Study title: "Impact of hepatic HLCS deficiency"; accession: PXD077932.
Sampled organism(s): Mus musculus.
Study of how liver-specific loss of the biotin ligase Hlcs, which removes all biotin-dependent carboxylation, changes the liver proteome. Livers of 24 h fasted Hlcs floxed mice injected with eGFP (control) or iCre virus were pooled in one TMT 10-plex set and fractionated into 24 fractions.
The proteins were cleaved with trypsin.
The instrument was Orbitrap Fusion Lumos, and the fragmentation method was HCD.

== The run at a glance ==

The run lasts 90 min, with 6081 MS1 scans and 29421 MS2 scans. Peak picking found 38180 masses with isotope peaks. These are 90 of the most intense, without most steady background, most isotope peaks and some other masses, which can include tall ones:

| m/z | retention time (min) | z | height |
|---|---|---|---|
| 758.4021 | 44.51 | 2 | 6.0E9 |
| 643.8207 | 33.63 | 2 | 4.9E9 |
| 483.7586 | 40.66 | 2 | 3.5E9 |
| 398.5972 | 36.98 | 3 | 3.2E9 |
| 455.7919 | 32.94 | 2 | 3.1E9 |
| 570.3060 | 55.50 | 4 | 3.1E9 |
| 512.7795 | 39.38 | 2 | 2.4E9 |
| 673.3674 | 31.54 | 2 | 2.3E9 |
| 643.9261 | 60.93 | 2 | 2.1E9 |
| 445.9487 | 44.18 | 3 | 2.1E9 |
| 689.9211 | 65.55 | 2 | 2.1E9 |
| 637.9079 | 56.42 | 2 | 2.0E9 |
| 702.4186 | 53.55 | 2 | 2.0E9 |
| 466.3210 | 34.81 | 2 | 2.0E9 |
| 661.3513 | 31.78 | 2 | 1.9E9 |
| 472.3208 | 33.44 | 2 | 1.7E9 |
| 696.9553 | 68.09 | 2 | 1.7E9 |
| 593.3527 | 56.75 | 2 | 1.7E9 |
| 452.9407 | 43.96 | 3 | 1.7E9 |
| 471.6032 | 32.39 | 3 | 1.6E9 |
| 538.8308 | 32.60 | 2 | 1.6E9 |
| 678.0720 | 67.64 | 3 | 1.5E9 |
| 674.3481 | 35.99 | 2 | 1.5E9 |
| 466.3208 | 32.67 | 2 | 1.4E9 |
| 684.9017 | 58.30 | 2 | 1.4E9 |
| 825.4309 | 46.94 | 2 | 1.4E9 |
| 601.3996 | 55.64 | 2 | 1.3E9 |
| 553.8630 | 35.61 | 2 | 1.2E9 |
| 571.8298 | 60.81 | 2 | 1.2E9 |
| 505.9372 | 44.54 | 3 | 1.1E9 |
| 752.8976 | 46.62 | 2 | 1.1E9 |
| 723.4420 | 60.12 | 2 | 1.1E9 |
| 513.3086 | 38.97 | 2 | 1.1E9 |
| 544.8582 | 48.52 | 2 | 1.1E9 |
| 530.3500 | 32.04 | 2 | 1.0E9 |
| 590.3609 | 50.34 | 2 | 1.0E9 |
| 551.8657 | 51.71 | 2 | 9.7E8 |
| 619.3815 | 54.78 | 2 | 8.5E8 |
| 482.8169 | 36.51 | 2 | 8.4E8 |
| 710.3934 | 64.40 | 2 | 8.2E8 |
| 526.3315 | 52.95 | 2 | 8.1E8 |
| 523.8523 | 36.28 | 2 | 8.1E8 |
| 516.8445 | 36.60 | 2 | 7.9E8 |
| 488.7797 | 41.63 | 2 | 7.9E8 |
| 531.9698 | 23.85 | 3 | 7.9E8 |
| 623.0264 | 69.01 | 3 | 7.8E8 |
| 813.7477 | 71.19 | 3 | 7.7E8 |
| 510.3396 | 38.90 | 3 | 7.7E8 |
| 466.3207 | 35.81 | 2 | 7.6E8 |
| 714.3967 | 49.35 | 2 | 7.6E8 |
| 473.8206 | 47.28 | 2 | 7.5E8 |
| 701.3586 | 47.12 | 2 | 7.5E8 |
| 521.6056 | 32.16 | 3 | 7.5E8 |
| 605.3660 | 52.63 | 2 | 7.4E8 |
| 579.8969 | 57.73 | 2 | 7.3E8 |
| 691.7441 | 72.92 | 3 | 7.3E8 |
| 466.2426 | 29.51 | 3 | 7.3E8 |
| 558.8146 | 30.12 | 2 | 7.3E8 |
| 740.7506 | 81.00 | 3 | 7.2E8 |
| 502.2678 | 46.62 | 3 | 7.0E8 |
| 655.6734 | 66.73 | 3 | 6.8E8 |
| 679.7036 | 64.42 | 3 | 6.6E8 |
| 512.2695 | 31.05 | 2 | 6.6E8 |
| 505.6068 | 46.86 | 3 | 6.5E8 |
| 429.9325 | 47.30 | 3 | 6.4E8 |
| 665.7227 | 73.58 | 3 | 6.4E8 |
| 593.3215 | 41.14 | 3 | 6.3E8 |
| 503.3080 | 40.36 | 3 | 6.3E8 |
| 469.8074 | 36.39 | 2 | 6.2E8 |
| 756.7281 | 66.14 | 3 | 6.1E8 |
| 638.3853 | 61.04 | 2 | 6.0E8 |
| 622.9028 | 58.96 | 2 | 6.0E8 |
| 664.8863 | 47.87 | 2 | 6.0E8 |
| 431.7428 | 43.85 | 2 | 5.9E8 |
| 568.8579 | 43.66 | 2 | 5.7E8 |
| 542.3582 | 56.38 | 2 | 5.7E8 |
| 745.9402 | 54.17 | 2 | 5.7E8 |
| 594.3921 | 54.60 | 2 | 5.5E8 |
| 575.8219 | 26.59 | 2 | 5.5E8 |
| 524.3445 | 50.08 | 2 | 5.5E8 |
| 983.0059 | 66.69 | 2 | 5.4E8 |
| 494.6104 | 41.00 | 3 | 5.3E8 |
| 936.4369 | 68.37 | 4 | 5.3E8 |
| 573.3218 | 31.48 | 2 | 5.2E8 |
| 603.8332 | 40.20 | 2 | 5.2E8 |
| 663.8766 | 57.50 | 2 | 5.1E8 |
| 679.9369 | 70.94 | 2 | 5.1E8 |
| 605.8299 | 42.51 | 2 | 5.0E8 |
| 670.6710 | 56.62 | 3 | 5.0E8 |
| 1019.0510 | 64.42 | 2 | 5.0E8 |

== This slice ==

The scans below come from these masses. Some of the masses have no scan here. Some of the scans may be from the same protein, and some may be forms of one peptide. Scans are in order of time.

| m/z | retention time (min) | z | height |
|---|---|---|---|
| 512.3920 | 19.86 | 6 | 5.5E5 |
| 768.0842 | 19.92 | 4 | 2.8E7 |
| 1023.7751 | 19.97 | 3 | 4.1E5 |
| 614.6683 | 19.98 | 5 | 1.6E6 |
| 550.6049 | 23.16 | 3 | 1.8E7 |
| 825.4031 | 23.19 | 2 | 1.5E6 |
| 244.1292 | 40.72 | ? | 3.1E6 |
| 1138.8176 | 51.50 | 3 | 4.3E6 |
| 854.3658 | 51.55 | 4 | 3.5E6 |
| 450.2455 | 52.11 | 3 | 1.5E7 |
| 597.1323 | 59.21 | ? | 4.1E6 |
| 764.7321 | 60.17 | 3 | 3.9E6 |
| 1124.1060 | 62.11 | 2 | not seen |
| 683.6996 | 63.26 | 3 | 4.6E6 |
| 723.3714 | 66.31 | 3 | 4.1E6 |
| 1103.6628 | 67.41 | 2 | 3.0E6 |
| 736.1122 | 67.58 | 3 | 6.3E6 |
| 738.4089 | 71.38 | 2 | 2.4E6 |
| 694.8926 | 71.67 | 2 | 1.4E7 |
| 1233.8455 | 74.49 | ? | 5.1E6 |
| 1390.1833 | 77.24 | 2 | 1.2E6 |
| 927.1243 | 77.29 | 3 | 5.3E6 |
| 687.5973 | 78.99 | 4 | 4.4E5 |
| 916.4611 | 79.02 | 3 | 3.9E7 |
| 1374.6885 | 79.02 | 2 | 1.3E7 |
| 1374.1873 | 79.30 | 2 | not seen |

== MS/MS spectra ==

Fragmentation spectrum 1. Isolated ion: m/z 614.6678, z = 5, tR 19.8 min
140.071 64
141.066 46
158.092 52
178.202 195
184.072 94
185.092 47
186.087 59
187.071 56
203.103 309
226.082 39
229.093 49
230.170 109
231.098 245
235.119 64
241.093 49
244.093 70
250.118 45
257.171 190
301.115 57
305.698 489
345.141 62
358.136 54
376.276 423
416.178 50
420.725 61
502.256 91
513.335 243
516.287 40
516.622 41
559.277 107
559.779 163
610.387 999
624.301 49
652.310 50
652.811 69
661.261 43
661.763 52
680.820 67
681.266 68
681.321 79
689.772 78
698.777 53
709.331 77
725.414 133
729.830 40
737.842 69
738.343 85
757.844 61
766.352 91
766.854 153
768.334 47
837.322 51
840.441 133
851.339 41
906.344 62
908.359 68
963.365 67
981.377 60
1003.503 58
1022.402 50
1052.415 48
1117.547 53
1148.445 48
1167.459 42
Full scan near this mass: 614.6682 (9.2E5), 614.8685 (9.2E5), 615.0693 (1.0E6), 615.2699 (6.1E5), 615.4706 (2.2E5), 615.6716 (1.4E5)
Ions assigned:
  376.276 y1 +K[TMT6plex]
  513.335 y2 +H
  257.171 y2++
  610.387 y3 +P
  305.698 y3++
  725.414 y4 +D
  840.441 y5 +D
  420.725 y5++
  1003.503 y6 +Y
  502.256 y6++
  1117.547 y7 +N
  559.277 y7++
  652.310 y9++ +GE
  680.820 y10++ +G
  709.331 y11++ +G
  737.842 y12++ +G
  766.352 y13++ +G
  231.098 b2 +TE
  345.141 b3 +N
  416.178 b4 +A
  698.777 b17++
  757.844 y13-NH3++
  661.261 b16-H2O++
  689.772 b17-H2O++
  203.103 a2
  158.092 internal NA-CO
  186.087 internal NA
  187.071 internal GE
  226.082 internal EN-H2O
  229.093 internal GGGG
  235.119 internal PH
  244.093 internal EN
  301.115 internal GDQ
  358.136 internal NAGD
  230.170 whole tag
  652.811 y9++ 13C
  661.763 b16-H2O++ 13C
  681.321 y10++ 13C
  738.343 y12++ 13C
  766.854 y13++ 13C
Putative IDs:
1. TENAGDQHGGGGGGGSGAAGGGGGENYDDPHK[TMT6plex] (99%)
Source protein: Heterogeneous nuclear ribonucleoprotein L (Hnrnpl, Q8R081)

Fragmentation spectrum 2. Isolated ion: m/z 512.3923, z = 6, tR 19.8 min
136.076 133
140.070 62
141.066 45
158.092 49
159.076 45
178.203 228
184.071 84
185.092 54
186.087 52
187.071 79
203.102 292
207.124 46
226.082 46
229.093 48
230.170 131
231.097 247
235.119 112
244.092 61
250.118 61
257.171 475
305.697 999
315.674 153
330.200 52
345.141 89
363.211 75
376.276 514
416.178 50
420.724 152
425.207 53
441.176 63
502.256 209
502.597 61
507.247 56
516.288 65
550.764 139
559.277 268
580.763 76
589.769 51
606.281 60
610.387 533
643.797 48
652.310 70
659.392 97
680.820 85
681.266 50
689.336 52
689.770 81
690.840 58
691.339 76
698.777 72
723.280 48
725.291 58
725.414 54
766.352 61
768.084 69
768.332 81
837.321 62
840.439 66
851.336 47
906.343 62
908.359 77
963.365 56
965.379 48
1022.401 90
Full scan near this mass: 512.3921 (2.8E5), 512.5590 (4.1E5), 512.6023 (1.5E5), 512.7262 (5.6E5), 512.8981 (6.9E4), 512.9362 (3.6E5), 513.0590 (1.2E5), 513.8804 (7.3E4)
The same neutral mass as scan 1, in a different charge state and at about the same time. Recurring here: scan 1's y4, y5, y5++, y6++, y7++, y9++, y10++ and y13++.
Ions assigned:
  376.276 y1 +K[TMT6plex]
  257.171 y2++ +H
  610.387 y3 +P
  305.697 y3++
  725.414 y4 +D
  363.211 y4++
  840.439 y5 +D
  420.724 y5++
  502.256 y6++ +Y
  559.277 y7++ +N
  652.310 y9++ +GE
  680.820 y10++ +G
  766.352 y13++ +GGG
  231.097 b2 +TE
  345.141 b3 +N
  416.178 b4 +A
  698.777 b17++
  550.764 y7-NH3++
  643.797 y9-NH3++
  689.770 b17-H2O++
  725.291 b18-H2O++
  203.102 a2
  768.084 prec++++
  158.092 internal NA-CO
  159.076 internal GE-CO
  186.087 internal NA
  187.071 internal GE
  207.124 internal PH-CO
  226.082 internal EN-H2O
  229.093 internal GGGG
  235.119 internal PH
  244.092 internal EN
  136.076 imm. Y
  230.170 whole tag
  768.332 prec++++ 13C
Putative IDs:
1. TENAGDQHGGGGGGGSGAAGGGGGENYDDPHK[TMT6plex] (90%)
Source protein: Heterogeneous nuclear ribonucleoprotein L (Hnrnpl, Q8R081)

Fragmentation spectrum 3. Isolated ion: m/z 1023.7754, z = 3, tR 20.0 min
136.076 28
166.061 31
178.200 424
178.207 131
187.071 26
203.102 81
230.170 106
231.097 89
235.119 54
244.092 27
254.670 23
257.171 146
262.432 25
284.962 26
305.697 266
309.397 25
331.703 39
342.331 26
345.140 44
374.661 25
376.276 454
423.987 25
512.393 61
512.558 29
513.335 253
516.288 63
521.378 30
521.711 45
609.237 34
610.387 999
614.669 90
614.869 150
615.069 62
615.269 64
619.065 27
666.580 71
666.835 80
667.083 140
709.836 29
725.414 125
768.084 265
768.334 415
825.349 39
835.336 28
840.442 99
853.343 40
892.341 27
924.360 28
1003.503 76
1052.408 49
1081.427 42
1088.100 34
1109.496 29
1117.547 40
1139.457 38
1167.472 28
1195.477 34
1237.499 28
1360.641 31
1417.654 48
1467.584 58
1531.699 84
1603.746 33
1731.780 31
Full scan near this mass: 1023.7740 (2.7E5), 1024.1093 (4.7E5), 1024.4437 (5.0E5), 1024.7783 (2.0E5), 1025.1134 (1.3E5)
Same neutral mass as scan 1, in a different charge state and at about the same time. Recurring here: that scan's y2, y2++, y3, y3++, y4, y5, y6 and y7.
Ions assigned:
  376.276 y1 +K[TMT6plex]
  513.335 y2 +H
  257.171 y2++
  610.387 y3 +P
  305.697 y3++
  725.414 y4 +D
  840.442 y5 +D
  1003.503 y6 +Y
  1117.547 y7 +N
  1360.641 y10 +GGE
  1417.654 y11 +G
  1531.699 y13 +GG
  231.097 b2 +TE
  345.140 b3 +N
  853.343 b8
  1081.427 b12
  1195.477 b14 +GG
  1467.584 b18
  835.336 b8-H2O
  203.102 a2
  825.349 a8
  1167.472 a14
  187.071 internal GE
  235.119 internal PH
  244.092 internal EN
  136.076 imm. Y
  230.170 whole tag
Putative IDs:
1. TENAGDQHGGGGGGGSGAAGGGGGENYDDPHK[TMT6plex] (99%)
Source protein: Heterogeneous nuclear ribonucleoprotein L (Hnrnpl, Q8R081)

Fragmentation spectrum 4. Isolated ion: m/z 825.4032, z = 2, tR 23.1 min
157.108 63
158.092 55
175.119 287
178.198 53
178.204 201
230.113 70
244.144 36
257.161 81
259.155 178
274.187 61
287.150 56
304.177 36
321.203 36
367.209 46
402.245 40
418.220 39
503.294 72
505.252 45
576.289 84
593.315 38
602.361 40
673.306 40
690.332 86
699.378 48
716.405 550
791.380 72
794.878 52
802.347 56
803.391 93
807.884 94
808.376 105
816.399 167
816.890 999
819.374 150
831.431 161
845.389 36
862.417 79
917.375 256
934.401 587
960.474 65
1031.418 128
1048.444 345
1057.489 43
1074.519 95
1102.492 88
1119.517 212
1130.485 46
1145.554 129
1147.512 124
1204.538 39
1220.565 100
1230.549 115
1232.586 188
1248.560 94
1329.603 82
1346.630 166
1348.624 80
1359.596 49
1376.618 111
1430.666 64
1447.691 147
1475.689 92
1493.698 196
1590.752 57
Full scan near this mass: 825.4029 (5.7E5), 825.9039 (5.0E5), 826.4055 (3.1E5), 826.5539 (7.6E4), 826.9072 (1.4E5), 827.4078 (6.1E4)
Ions assigned:
  175.119 y1 +R
  274.187 y2 +V
  402.245 y3 +Q
  503.294 y4 +T
  602.361 y5 +V
  716.405 y6 +N
  831.431 y7 +D
  960.474 y8 +E
  1074.519 y9 +N
  1145.554 y10 +A
  1232.586 y11 +S
  1346.630 y12 +N
  1493.698 y13 +F
  304.177 b2 +RF
  418.220 b3 +N
  505.252 b4 +S
  576.289 b5 +A
  690.332 b6 +N
  819.374 b7 +E
  934.401 b8 +D
  1048.444 b9 +N
  1147.512 b10 +V
  1248.560 b11 +T
  1376.618 b12 +Q
  1475.689 b13 +V
  157.108 y1-H2O
  158.092 y1-NH3
  257.161 y2-NH3
  699.378 y6-NH3
  1057.489 y9-NH3
  1329.603 y12-NH3
  287.150 b2-NH3
  673.306 b6-NH3
  802.347 b7-NH3
  917.375 b8-NH3
  1031.418 b9-NH3
  1130.485 b10-NH3
  1230.549 b11-H2O
  1359.596 b12-NH3
  791.380 a7
  1119.517 a10
  1220.565 a11
  1348.624 a12
  1447.691 a13
  816.399 prec-H2O++
  816.890 prec-NH3++
  230.113 internal TQ
Putative IDs:
1. RFNSANEDNVTQVR (99%)
Source protein: Catalase (Cat, P24270)

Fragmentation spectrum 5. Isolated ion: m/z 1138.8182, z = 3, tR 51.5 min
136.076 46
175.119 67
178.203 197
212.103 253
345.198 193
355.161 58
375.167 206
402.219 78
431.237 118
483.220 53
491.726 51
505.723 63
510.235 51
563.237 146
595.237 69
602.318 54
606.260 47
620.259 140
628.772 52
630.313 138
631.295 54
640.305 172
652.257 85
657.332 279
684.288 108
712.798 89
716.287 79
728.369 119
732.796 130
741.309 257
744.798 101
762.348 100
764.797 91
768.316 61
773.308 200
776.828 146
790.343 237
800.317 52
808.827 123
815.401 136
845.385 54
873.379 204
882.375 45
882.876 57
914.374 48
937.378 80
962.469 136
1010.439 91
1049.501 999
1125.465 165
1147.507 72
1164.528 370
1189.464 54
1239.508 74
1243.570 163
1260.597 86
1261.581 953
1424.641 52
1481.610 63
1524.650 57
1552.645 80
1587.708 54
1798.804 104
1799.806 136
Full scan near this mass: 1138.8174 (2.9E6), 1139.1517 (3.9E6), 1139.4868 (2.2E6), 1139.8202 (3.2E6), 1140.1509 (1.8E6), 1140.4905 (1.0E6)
Ions assigned:
  175.119 y1 +R
  431.237 y3 +QQ
  657.332 y5 +PE
  728.369 y6 +A
  815.401 y7 +S
  962.469 y8 +F
  1049.501 y9 +S
  1164.528 y10 +N[Deamidated]
  1261.581 y11 +P
  631.295 y11++
  1424.641 y12 +Y
  1587.708 y13 +Y
  1798.804 y15 +PN
  345.198 b1 +[TMT6plex]-D
  402.219 b2 +G
  630.313 b4 +PM
  790.343 b5 +C[Carbamidomethyl]
  937.378 b6 +M[Oxidation]
  1189.464 b8 +HD
  595.237 b8++
  652.257 b9++ +N
  716.287 b10++ +Q
  744.798 b11++ +G
  773.308 b12++ +G
  808.827 b13++ +A
  914.374 b15++ +PN
  640.305 y5-NH3
  1147.507 y10-NH3
  1243.570 y11-H2O
  873.379 b6-CH4SO
  1010.439 b7-CH4SO
  1125.465 b8-CH4SO
  1239.508 b9-CH4SO
  1481.610 b12-CH4SO
  764.797 b12-NH3++
  1552.645 b13-CH4SO
  800.317 b13-NH3++
  602.318 a4
  762.348 a5
  212.103 internal PN
  355.161 internal PEQ
  375.167 internal PNY
  483.220 internal PEQQ
  136.076 imm. Y
  1799.806 y15 13C
Putative IDs:
1. [TMT6plex]-DGPMC[Carbamidomethyl]M[Oxidation]HDNQGGAPNYYPN[Deamidated]SFSAPEQQR (99%)
Source protein: Catalase (Cat, P24270)

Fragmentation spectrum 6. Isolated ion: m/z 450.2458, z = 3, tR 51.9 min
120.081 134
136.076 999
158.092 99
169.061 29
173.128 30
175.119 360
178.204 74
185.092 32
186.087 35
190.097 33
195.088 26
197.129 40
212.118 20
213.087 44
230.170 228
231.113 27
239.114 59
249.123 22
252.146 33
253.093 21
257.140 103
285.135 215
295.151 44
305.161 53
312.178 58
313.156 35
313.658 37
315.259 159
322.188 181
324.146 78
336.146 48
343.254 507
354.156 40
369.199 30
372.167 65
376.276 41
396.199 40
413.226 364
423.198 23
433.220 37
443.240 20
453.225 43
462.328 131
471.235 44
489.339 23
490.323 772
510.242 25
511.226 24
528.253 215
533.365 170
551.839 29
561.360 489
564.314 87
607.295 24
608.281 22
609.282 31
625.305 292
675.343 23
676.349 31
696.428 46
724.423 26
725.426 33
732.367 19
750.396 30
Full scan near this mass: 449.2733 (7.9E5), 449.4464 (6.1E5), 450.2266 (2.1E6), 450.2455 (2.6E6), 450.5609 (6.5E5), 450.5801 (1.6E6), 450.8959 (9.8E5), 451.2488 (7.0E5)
Ions assigned:
  175.119 y1 +R
  312.178 y2 +H
  413.226 y3 +T
  528.253 y4 +D
  625.305 y5 +P
  313.156 y5++
  343.254 b1 +[TMT6plex]-L
  490.323 b2 +F
  561.360 b3 +A
  724.423 b4 +Y
  158.092 y1-NH3
  295.151 y2-NH3
  396.199 y3-NH3
  510.242 y4-H2O
  511.226 y4-NH3
  607.295 y5-H2O
  608.281 y5-NH3
  315.259 a1
  462.328 a2
  533.365 a3
  696.428 a4
  185.092 internal PD-CO
  213.087 internal PD
  239.114 internal TH
  120.081 imm. F
  136.076 imm. Y
  230.170 whole tag
Putative IDs:
1. [TMT6plex]-LFAYPDTHR (99%)
Source protein: Catalase (Cat, P24270)

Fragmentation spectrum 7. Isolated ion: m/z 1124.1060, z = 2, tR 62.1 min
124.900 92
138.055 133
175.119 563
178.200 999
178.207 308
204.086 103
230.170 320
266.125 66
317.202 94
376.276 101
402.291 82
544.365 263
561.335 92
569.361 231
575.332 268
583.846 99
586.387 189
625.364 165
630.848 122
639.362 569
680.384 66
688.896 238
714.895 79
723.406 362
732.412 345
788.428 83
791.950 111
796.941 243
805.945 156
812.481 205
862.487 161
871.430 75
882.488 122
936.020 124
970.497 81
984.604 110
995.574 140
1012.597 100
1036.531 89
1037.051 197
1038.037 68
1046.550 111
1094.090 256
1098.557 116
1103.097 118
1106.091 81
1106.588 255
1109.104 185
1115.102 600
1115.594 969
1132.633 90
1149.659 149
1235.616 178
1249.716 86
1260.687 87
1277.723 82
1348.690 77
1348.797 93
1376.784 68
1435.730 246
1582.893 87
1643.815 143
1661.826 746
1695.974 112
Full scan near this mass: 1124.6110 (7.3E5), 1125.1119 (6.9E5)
Ions assigned:
  175.119 y1 +R
  871.430 y7
  970.497 y8 +V
  1098.557 y9 +Q
  1235.616 y10 +H
  1348.690 y11 +L
  1435.730 y12 +S
  1661.826 y14 +PE
  317.202 b1 +[TMT6plex]-S
  586.387 b3 +LR
  812.481 b5 +PE
  1012.597 b7 +SL
  1149.659 b8 +H
  575.332 b8++
  1277.723 b9 +Q
  639.362 b9++
  1376.784 b10 +V
  688.896 b10++
  732.412 b11++ +S
  805.945 b12++ +F
  862.487 b13++ +L
  936.020 b14++ +F
  1037.051 b16++ +SD
  1643.815 y14-H2O
  569.361 b3-NH3
  882.488 b6-NH3
  995.574 b7-NH3
  1132.633 b8-NH3
  1260.687 b9-NH3
  630.848 b9-NH3++
  680.384 b10-NH3++
  723.406 b11-H2O++
  796.941 b12-H2O++
  402.291 a2
  984.604 a7
  1249.716 a9
  1115.102 prec-H2O++
  1115.594 prec-NH3++
  266.125 internal HQ
  230.170 whole tag
Putative IDs:
1. [TMT6plex]-SLRPESLHQVSFLFSDR (99%)
Source protein: Catalase (Cat, P24270)

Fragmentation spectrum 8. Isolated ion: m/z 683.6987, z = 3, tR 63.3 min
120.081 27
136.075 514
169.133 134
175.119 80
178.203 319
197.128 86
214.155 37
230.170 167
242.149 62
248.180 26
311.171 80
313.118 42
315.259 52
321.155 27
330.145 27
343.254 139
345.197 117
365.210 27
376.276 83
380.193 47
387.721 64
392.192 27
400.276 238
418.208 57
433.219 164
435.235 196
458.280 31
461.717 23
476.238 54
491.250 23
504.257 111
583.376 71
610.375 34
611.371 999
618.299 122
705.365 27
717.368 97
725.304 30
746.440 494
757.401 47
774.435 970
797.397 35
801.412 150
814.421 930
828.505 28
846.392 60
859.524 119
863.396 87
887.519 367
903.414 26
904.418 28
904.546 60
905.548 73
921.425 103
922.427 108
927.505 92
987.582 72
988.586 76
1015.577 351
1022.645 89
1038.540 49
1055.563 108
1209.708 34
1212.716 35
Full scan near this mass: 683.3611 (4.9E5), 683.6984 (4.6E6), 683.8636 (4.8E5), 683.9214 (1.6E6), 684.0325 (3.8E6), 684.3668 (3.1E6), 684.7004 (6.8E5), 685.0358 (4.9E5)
Ions assigned:
  175.119 y1 +R
  435.235 y3 +PY
  921.425 y7
  343.254 b1 +[TMT6plex]-L
  400.276 b2 +G
  611.371 b4 +PN
  774.435 b5 +Y
  887.519 b6 +L
  1015.577 b7 +Q
  321.155 y2-NH3
  418.208 y3-NH3
  757.401 b5-NH3
  315.259 a1
  583.376 a4
  746.440 a5
  859.524 a6
  987.582 a7
  214.155 internal LQ-CO
  242.149 internal LQ
  136.075 imm. Y
  230.170 whole tag
  922.427 y7 13C
  988.586 a7 13C
Putative IDs:
1. [TMT6plex]-LGPNYLQIP[Oxidation]VNC[Carbamidomethyl]PYR (55%)
2. another sequence or form (45%)
Source protein: Catalase (Cat, P24270), if the peptide is right

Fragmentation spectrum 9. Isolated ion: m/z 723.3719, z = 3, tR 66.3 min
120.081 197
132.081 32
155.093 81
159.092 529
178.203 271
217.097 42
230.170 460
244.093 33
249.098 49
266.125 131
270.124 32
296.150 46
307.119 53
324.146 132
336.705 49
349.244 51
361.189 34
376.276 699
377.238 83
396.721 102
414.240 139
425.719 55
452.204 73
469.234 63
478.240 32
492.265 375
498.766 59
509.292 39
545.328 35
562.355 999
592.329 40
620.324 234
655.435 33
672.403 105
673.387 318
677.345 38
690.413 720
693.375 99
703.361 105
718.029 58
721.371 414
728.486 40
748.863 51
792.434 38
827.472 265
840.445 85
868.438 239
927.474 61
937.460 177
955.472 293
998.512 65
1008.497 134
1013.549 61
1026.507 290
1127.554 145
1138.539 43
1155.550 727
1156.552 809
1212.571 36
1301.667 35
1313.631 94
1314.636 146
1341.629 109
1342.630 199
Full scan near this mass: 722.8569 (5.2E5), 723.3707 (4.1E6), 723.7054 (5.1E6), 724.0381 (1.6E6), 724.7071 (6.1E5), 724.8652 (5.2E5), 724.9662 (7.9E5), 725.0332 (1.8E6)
Ions assigned:
  376.276 y1 +K[TMT6plex]
  562.355 y2 +W
  690.413 y3 +Q
  827.472 y4 +H
  414.240 y4++
  1013.549 y5 +W
  377.238 b1 +[TMT6plex]-F
  492.265 b2 +D
  620.324 b3 +Q
  721.371 b4 +T
  868.438 b5 +F
  955.472 b6 +S
  1026.507 b7 +A
  1155.550 b8 +E
  1341.629 b9 +W
  545.328 y2-NH3
  672.403 y3-H2O
  673.387 y3-NH3
  498.766 y5-NH3++
  703.361 b4-H2O
  937.460 b6-H2O
  1008.497 b7-H2O
  349.244 a1
  592.329 a3
  693.375 a4
  840.445 a5
  927.474 a6
  998.512 a7
  1127.554 a8
  1313.631 a9
  244.093 internal DQ
  266.125 internal HQ
  296.150 internal WH-CO
  324.146 internal WH
  452.204 internal WHQ
  120.081 imm. F
  159.092 imm. W
  230.170 whole tag
  1156.552 b8 13C
  1314.636 a9 13C
Putative IDs:
1. [TMT6plex]-FDQTFSAEWHQWK[TMT6plex] (99%)
Source protein: Procathepsin L (Ctsl, P06797)

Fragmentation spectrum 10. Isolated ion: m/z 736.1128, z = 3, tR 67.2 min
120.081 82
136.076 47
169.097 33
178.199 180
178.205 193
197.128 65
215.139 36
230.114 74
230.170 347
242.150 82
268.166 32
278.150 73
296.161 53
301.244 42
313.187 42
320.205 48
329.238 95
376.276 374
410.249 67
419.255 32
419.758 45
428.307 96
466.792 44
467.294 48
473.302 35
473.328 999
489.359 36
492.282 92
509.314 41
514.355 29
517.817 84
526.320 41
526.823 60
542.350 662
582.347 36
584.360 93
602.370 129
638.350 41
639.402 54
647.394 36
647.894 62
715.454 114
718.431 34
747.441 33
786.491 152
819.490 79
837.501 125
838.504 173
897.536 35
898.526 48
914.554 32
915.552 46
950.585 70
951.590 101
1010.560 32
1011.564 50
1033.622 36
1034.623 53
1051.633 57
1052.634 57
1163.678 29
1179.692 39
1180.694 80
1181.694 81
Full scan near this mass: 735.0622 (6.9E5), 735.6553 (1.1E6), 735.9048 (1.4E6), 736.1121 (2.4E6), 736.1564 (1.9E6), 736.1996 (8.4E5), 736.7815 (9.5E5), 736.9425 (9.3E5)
Ions assigned:
  376.276 y1 +K[TMT6plex]
  473.328 y2 +P
  602.370 y3 +E
  715.454 y4 +L
  786.491 y5 +A
  914.554 y6 +Q
  329.238 b1 +[TMT6plex]-V
  428.307 b2 +V
  542.350 b3 +N
  639.402 b4 +P
  837.501 b6 +PT
  950.585 b7 +L
  1051.633 b8 +T
  1179.692 b9 +Q
  584.360 y3-H2O
  819.490 b6-H2O
  1033.622 b8-H2O
  301.244 a1
  514.355 a3
  197.128 internal TL-H2O
  215.139 internal TL
  230.114 internal TQ
  242.150 internal QL
  278.150 internal PPT-H2O
  296.161 internal PPT
  313.187 internal LQA
  638.350 internal PPTLTQ
  230.170 whole tag
  1052.634 b8 13C
Putative IDs:
1. [TMT6plex]-VVNPPTLTQLQALEPK[TMT6plex] (99%)
Source protein: Acyl-coenzyme A thioesterase 8 (Acot8, P58137)

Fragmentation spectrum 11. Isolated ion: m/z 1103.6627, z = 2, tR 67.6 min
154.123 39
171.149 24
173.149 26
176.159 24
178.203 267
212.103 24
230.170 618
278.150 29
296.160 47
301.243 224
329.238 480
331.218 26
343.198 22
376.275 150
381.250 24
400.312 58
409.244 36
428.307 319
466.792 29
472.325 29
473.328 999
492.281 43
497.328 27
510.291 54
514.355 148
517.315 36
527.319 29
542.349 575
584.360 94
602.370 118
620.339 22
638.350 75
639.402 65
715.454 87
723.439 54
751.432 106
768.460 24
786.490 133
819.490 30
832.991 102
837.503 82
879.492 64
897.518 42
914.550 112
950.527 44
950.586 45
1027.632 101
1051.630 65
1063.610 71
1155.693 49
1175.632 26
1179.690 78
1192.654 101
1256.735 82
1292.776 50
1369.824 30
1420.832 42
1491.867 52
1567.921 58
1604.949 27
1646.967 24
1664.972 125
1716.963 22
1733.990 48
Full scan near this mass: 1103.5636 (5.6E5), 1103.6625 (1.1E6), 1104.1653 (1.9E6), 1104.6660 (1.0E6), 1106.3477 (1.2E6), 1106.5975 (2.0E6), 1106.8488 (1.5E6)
Same neutral mass as scan 10, in a different charge state and at about the same time. Recurring here: that scan's b8, b9, y1, y2, y3, y4, y5 and y6.
Ions assigned:
  376.275 y1 +K[TMT6plex]
  473.328 y2 +P
  602.370 y3 +E
  715.454 y4 +L
  786.490 y5 +A
  914.550 y6 +Q
  1027.632 y7 +L
  1155.693 y8 +Q
  1256.735 y9 +T
  1369.824 y10 +L
  1567.921 y12 +PT
  1664.972 y13 +P
  832.991 y13++
  329.238 b1 +[TMT6plex]-V
  428.307 b2 +V
  542.349 b3 +N
  639.402 b4 +P
  837.503 b6 +PT
  950.586 b7 +L
  1051.630 b8 +T
  1179.690 b9 +Q
  1292.776 b10 +L
  1420.832 b11 +Q
  1491.867 b12 +A
  1604.949 b13 +L
  1733.990 b14 +E
  584.360 y3-H2O
  897.518 y6-NH3
  1646.967 y13-H2O
  819.490 b6-H2O
  1716.963 b14-NH3
  301.243 a1
  400.312 a2
  514.355 a3
  212.103 internal NP
  278.150 internal PPT-H2O
  296.160 internal PPT
  343.198 internal LTQ
  409.244 internal PPTL
  510.291 internal PPTLT
  638.350 internal PPTLTQ
  230.170 whole tag
Putative IDs:
1. [TMT6plex]-VVNPPTLTQLQALEPK[TMT6plex] (99%)
Source protein: Acyl-coenzyme A thioesterase 8 (Acot8, P58137)

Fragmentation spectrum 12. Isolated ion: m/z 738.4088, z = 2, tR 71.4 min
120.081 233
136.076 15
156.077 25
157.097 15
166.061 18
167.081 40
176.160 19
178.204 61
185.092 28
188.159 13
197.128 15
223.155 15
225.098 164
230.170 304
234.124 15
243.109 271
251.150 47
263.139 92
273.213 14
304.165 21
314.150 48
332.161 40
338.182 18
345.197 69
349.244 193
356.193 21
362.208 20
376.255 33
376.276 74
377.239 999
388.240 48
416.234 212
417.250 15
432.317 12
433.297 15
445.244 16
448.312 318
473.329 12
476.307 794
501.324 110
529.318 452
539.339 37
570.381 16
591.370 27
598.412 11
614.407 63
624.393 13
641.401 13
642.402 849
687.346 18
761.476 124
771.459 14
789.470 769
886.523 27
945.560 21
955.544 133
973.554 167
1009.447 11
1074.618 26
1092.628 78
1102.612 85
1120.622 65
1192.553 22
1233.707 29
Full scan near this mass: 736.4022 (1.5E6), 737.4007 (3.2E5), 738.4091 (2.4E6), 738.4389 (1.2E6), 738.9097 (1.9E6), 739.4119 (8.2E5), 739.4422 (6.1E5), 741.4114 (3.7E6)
Ions assigned:
  243.109 y2 +HS
  356.193 y3 +I
  687.346 y6 +PSF
  345.197 b1 +[TMT6plex]-D
  416.234 b2 +A
  529.318 b3 +I
  642.402 b4 +L
  789.470 b5 +F
  886.523 b6 +P
  973.554 b7 +S
  1120.622 b8 +F
  1233.707 b9 +I
  225.098 y2-H2O
  338.182 y3-H2O
  624.393 b4-H2O
  771.459 b5-H2O
  955.544 b7-H2O
  1102.612 b8-H2O
  388.240 a2
  501.324 a3
  614.407 a4
  761.476 a5
  945.560 a7
  1092.628 a8
  157.097 internal PS-CO
  167.081 internal PS-H2O
  185.092 internal PS
  223.155 internal IH-CO
  251.150 internal IH
  314.150 internal FPS-H2O
  332.161 internal FPS
  445.244 internal LFPS
  120.081 imm. F
  230.170 whole tag
Putative IDs:
1. [TMT6plex]-DAILFPSFIHS (50%)
2. [TMT6plex]-DALLFPSFIHS (50%)
Source protein: Catalase (Cat, P24270)

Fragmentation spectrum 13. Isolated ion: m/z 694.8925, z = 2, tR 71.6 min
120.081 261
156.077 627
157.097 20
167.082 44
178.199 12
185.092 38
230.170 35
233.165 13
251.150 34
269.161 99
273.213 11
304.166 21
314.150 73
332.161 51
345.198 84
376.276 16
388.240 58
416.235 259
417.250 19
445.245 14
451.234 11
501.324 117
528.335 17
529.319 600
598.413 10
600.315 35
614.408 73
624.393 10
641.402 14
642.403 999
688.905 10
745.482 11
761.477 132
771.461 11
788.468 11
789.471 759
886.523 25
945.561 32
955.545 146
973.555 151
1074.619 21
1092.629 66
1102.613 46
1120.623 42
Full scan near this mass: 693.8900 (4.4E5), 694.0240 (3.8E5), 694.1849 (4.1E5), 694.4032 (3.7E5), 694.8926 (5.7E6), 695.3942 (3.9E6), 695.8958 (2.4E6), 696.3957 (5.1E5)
Ions assigned:
  156.077 y1 +H
  269.161 y2 +I
  600.315 y5 +PSF
  345.198 b1 +[TMT6plex]-D
  416.235 b2 +A
  529.319 b3 +I
  642.403 b4 +L
  789.471 b5 +F
  886.523 b6 +P
  973.555 b7 +S
  1120.623 b8 +F
  251.150 y2-H2O
  624.393 b4-H2O
  771.461 b5-H2O
  955.545 b7-H2O
  1102.613 b8-H2O
  388.240 a2
  501.324 a3
  614.408 a4
  761.477 a5
  945.561 a7
  1092.629 a8
  157.097 internal PS-CO
  167.082 internal PS-H2O
  185.092 internal PS
  314.150 internal FPS-H2O
  332.161 internal FPS
  445.245 internal LFPS
  120.081 imm. F
  230.170 whole tag
Putative IDs:
1. [TMT6plex]-DAILFPSFIH (50%)
2. [TMT6plex]-DALLFPSFIH (50%)
Source protein: Catalase (Cat, P24270)

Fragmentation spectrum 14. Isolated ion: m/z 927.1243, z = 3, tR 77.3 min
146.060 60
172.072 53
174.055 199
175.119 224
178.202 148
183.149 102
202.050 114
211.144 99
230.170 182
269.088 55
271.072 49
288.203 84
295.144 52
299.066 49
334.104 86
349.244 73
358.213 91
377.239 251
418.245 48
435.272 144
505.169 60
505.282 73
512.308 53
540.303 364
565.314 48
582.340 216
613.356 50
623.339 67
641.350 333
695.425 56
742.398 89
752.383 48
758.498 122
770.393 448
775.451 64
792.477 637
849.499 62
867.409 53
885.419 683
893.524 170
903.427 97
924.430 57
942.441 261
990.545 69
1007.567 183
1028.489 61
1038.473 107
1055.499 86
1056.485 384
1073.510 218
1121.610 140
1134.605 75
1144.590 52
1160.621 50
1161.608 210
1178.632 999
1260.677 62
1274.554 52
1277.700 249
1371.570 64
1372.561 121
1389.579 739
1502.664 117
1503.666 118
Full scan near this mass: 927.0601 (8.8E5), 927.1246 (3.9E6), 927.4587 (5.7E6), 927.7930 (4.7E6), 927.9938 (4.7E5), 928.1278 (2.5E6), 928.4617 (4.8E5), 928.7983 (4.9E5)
Ions assigned:
  175.119 y1 +R
  288.203 y2 +I
  435.272 y3 +F
  582.340 y4 +F
  695.425 y5 +I
  792.477 y6 +P
  893.524 y7 +T
  1007.567 y8 +N
  1121.610 y9 +N
  1178.632 y10 +G
  1277.700 y11 +V
  377.239 b1 +[TMT6plex]-F
  540.303 b2 +Y
  641.350 b3 +T
  770.393 b4 +E
  885.419 b5 +D
  942.441 b6 +G
  1056.485 b7 +N
  1274.554 b8 +W[Dioxidation]
  1389.579 b9 +D
  1502.664 b10 +L
  418.245 y3-NH3
  565.314 y4-NH3
  775.451 y6-NH3
  990.545 y8-NH3
  1160.621 y10-H2O
  1161.608 y10-NH3
  1260.677 y11-NH3
  623.339 b3-H2O
  752.383 b4-H2O
  867.409 b5-H2O
  924.430 b6-H2O
  1038.473 b7-H2O
  1371.570 b9-H2O
  1372.561 b9-NH3
  349.244 a1
  512.308 a2
  613.356 a3
  742.398 a4
  1028.489 a7
  172.072 internal GN
  183.149 internal PI-CO
  211.144 internal PI
  295.144 internal FF
  334.104 internal W[Dioxidation]D
  358.213 internal PIF
  505.169 internal DGNW[Dioxidation]
  505.282 internal PIFF
  230.170 whole tag
  1503.666 b10 13C
Putative IDs:
1. [TMT6plex]-FYTEDGNW[Dioxidation]DLVGNNTPIFFIR (90%)
Source protein: Catalase (Cat, P24270)

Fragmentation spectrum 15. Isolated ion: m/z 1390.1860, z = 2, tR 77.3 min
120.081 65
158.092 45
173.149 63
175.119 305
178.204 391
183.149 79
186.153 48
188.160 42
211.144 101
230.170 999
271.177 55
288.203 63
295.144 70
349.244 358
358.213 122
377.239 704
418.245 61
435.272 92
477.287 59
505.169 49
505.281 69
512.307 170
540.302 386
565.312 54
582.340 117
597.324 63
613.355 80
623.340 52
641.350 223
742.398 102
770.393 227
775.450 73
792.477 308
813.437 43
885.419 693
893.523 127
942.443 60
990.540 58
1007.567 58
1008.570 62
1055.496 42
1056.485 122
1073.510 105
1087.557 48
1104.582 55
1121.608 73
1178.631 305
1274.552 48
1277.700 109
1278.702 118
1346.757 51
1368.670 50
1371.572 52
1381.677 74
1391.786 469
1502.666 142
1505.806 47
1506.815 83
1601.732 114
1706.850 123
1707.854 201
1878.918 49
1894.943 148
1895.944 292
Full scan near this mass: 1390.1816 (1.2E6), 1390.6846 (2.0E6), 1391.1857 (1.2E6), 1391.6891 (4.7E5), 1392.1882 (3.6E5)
The same neutral mass as scan 14, at another charge and at about the same time. The peaks in common include scan 14's y3, y4, y6, y7, y8, y9, y10 and y11.
Ions assigned:
  175.119 y1 +R
  288.203 y2 +I
  435.272 y3 +F
  582.340 y4 +F
  792.477 y6 +PI
  893.523 y7 +T
  1007.567 y8 +N
  1121.608 y9 +N
  1178.631 y10 +G
  1277.700 y11 +V
  1505.806 y13 +DL
  1894.943 y16 +GNW[Dioxidation]
  377.239 b1 +[TMT6plex]-F
  540.302 b2 +Y
  641.350 b3 +T
  770.393 b4 +E
  885.419 b5 +D
  942.443 b6 +G
  1056.485 b7 +N
  1274.552 b8 +W[Dioxidation]
  1502.666 b10 +DL
  1601.732 b11 +V
  158.092 y1-NH3
  271.177 y2-NH3
  418.245 y3-NH3
  565.312 y4-NH3
  775.450 y6-NH3
  990.540 y8-NH3
  1104.582 y9-NH3
  1706.850 y14-NH3
  623.340 b3-H2O
  1371.572 b9-H2O
  349.244 a1
  512.307 a2
  613.355 a3
  742.398 a4
  1381.677 prec-NH3++
  183.149 internal PI-CO
  211.144 internal PI
  295.144 internal FF
  358.213 internal PIF
  505.169 internal DGNW[Dioxidation]
  505.281 internal PIFF
  120.081 imm. F
  230.170 whole tag
  1008.570 y8 13C
  1278.702 y11 13C
  1506.815 y13 13C
  1707.854 y14-NH3 13C
  1895.944 y16 13C
Putative IDs:
1. [TMT6plex]-FYTEDGNW[Dioxidation]DLVGNNTPIFFIR (90%)
Source protein: Catalase (Cat, P24270)

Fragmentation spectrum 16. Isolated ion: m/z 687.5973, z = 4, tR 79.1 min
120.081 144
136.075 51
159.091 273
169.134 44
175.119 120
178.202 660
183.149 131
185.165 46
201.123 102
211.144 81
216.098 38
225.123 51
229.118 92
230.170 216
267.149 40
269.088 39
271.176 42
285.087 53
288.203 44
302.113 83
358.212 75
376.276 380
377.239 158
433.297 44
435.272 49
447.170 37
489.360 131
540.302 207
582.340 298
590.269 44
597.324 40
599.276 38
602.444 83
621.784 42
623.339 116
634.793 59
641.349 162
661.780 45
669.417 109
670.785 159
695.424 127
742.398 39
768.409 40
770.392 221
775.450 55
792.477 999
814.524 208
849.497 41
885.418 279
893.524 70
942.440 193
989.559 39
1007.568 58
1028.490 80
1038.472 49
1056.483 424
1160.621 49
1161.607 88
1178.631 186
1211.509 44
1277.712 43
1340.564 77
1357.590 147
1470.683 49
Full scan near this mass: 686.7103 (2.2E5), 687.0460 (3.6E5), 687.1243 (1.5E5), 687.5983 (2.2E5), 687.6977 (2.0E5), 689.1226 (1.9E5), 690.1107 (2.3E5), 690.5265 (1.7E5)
Against scan 14, the neutral mass is about 31.99 Da lighter. The peaks in common include that scan's y2, y3, y4, y5, y6, y7, y8 and y10. Shifted by that mass: that scan's b9 to 1357.590, b10 to 1470.683.
Ions assigned:
  175.119 y1 +R
  288.203 y2 +I
  435.272 y3 +F
  582.340 y4 +F
  695.424 y5 +I
  792.477 y6 +P
  893.524 y7 +T
  1007.568 y8 +N
  1178.631 y10 +GN
  377.239 b1 +[TMT6plex]-F
  540.302 b2 +Y
  641.349 b3 +T
  770.392 b4 +E
  885.418 b5 +D
  942.440 b6 +G
  1056.483 b7 +N
  1357.590 b9 +WD
  1470.683 b10 +L
  271.176 y2-NH3
  775.450 y6-NH3
  989.559 y8-H2O
  1160.621 y10-H2O
  1161.607 y10-NH3
  623.339 b3-H2O
  1038.472 b7-H2O
  1340.564 b9-NH3
  742.398 a4
  1028.490 a7
  183.149 internal PI-CO
  201.123 internal DL-CO
  211.144 internal PI
  216.098 internal NT
  229.118 internal DL
  302.113 internal WD
  358.212 internal PIF
  120.081 imm. F
  136.075 imm. Y
  159.091 imm. W
  230.170 whole tag
Putative IDs:
1. [TMT6plex]-FYTEDGNWDLVGNNTPIFFIR (99%)
Source protein: Catalase (Cat, P24270)

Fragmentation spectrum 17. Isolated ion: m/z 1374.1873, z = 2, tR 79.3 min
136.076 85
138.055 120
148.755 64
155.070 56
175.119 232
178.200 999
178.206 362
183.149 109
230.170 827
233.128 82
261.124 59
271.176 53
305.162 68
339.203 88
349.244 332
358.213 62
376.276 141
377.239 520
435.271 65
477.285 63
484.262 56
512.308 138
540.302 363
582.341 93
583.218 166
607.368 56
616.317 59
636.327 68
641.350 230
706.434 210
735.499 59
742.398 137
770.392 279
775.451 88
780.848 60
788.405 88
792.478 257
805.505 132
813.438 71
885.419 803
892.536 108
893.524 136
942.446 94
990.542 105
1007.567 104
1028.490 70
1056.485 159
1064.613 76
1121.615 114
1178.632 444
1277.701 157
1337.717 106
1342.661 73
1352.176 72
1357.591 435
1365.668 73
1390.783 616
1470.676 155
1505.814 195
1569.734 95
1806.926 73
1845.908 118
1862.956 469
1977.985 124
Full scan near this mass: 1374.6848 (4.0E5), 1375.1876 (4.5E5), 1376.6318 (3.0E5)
The same neutral mass as scan 16, at another charge and at about the same time. The peaks in common include scan 16's b10, y1, y3, y4, y6, y7, y8 and y10.
Ions assigned:
  175.119 y1 +R
  435.271 y3 +FI
  582.341 y4 +F
  792.478 y6 +PI
  893.524 y7 +T
  1007.567 y8 +N
  1121.615 y9 +N
  1178.632 y10 +G
  1277.701 y11 +V
  1390.783 y12 +L
  1505.814 y13 +D
  1862.956 y16 +GNW
  1977.985 y17 +D
  377.239 b1 +[TMT6plex]-F
  540.302 b2 +Y
  641.350 b3 +T
  770.392 b4 +E
  885.419 b5 +D
  942.446 b6 +G
  1056.485 b7 +N
  1357.591 b9 +WD
  1470.676 b10 +L
  1569.734 b11 +V
  271.176 y2-NH3
  775.451 y6-NH3
  990.542 y8-NH3
  349.244 a1
  512.308 a2
  742.398 a4
  1028.490 a7
  1365.668 prec-NH3++
  358.213 internal PIF
  136.076 imm. Y
  230.170 whole tag
Putative IDs:
1. [TMT6plex]-FYTEDGNWDLVGNNTPIFFIR (99%)
Source protein: Catalase (Cat, P24270)

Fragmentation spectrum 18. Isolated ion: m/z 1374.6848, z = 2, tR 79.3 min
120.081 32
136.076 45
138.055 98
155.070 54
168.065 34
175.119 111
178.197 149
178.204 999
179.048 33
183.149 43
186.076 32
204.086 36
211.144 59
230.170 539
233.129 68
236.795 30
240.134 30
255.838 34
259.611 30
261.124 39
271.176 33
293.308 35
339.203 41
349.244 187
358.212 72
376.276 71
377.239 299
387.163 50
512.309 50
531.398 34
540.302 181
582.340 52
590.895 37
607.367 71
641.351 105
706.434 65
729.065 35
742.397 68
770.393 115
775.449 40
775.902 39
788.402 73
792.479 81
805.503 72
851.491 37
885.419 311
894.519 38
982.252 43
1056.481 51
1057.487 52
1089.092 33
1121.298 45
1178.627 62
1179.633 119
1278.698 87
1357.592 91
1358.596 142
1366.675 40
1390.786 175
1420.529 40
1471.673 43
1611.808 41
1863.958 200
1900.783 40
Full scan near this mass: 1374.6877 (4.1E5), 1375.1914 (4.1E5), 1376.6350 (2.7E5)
Ions assigned:
  175.119 y1 +R
  582.340 y4 +FFI
  792.479 y6 +PI
  1178.627 y10
  1390.786 y12 +LV
  377.239 b1 +[TMT6plex]-F
  540.302 b2 +Y
  641.351 b3 +T
  770.393 b4 +E
  885.419 b5 +D
  271.176 y2-NH3
  775.449 y6-NH3
  349.244 a1
  512.309 a2
  742.397 a4
  358.212 internal PIF
  387.163 internal GNNT
  120.081 imm. F
  136.076 imm. Y
  230.170 whole tag
Putative IDs:
1. [TMT6plex]-FYTEDGN[Deamidated]WDLVGNNTPIFFIR (45%)
2. [TMT6plex]-FYTEDGNWDLVGNNTPIFFIR at M+1 (35%)
3. another sequence or form (20%)
Source protein: Catalase (Cat, P24270), if the peptide is right

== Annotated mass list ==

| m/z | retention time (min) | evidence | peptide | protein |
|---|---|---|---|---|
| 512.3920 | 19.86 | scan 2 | TENAGDQHGGGGGGGSGAAGGGGGENYDDPHK[TMT6plex] | Hnrnpl |
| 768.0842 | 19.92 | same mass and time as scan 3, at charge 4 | TENAGDQHGGGGGGGSGAAGGGGGENYDDPHK[TMT6plex] | Hnrnpl |
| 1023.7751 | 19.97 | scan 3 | TENAGDQHGGGGGGGSGAAGGGGGENYDDPHK[TMT6plex] | Hnrnpl |
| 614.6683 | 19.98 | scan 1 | TENAGDQHGGGGGGGSGAAGGGGGENYDDPHK[TMT6plex] | Hnrnpl |
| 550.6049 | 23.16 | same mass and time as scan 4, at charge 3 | RFNSANEDNVTQVR | Cat |
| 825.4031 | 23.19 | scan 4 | RFNSANEDNVTQVR | Cat |
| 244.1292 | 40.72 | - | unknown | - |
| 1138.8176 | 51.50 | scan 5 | [TMT6plex]-DGPMC[Carbamidomethyl]M[Oxidation]HDNQGGAPNYYPN[Deamidated]SFSAPEQQR | Cat |
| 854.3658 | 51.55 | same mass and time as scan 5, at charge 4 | [TMT6plex]-DGPMC[Carbamidomethyl]M[Oxidation]HDNQGGAPNYYPN[Deamidated]SFSAPEQQR | Cat |
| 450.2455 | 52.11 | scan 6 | [TMT6plex]-LFAYPDTHR | Cat |
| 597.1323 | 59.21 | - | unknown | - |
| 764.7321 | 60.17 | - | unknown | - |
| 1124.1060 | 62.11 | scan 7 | [TMT6plex]-SLRPESLHQVSFLFSDR | Cat |
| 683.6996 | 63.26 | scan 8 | [TMT6plex]-LGPNYLQIP[Oxidation]VNC[Carbamidomethyl]PYR (uncertain) | Cat, if the peptide is right |
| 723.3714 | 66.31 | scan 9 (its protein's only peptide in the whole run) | [TMT6plex]-FDQTFSAEWHQWK[TMT6plex] | Ctsl (rests on one peptide) |
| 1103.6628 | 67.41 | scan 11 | [TMT6plex]-VVNPPTLTQLQALEPK[TMT6plex] | Acot8 |
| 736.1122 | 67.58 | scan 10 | [TMT6plex]-VVNPPTLTQLQALEPK[TMT6plex] | Acot8 |
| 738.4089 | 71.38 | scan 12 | [TMT6plex]-DAILFPSFIHS (I or L uncertain) | Cat |
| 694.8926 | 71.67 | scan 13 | [TMT6plex]-DAILFPSFIH (I or L uncertain) | Cat |
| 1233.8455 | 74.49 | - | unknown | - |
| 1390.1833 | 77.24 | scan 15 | [TMT6plex]-FYTEDGNW[Dioxidation]DLVGNNTPIFFIR | Cat |
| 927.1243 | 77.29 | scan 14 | [TMT6plex]-FYTEDGNW[Dioxidation]DLVGNNTPIFFIR | Cat |
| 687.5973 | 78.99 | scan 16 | [TMT6plex]-FYTEDGNWDLVGNNTPIFFIR | Cat |
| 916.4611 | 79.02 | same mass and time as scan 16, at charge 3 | [TMT6plex]-FYTEDGNWDLVGNNTPIFFIR | Cat |
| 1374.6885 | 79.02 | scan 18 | [TMT6plex]-FYTEDGN[Deamidated]WDLVGNNTPIFFIR (only a guess) | Cat, if the peptide is right |
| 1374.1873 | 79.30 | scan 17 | [TMT6plex]-FYTEDGNWDLVGNNTPIFFIR | Cat |

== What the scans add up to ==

- Scans 4, 5, 6, 7, 12, 13, 14, 15, 16 and 17: 7 peptides of Catalase (Cat, P24270). These scans cover residues 136-167, 187-203, 355-363, 389-416 and 431-444 of its 527 residues. Scans 8 and 18 may belong here too.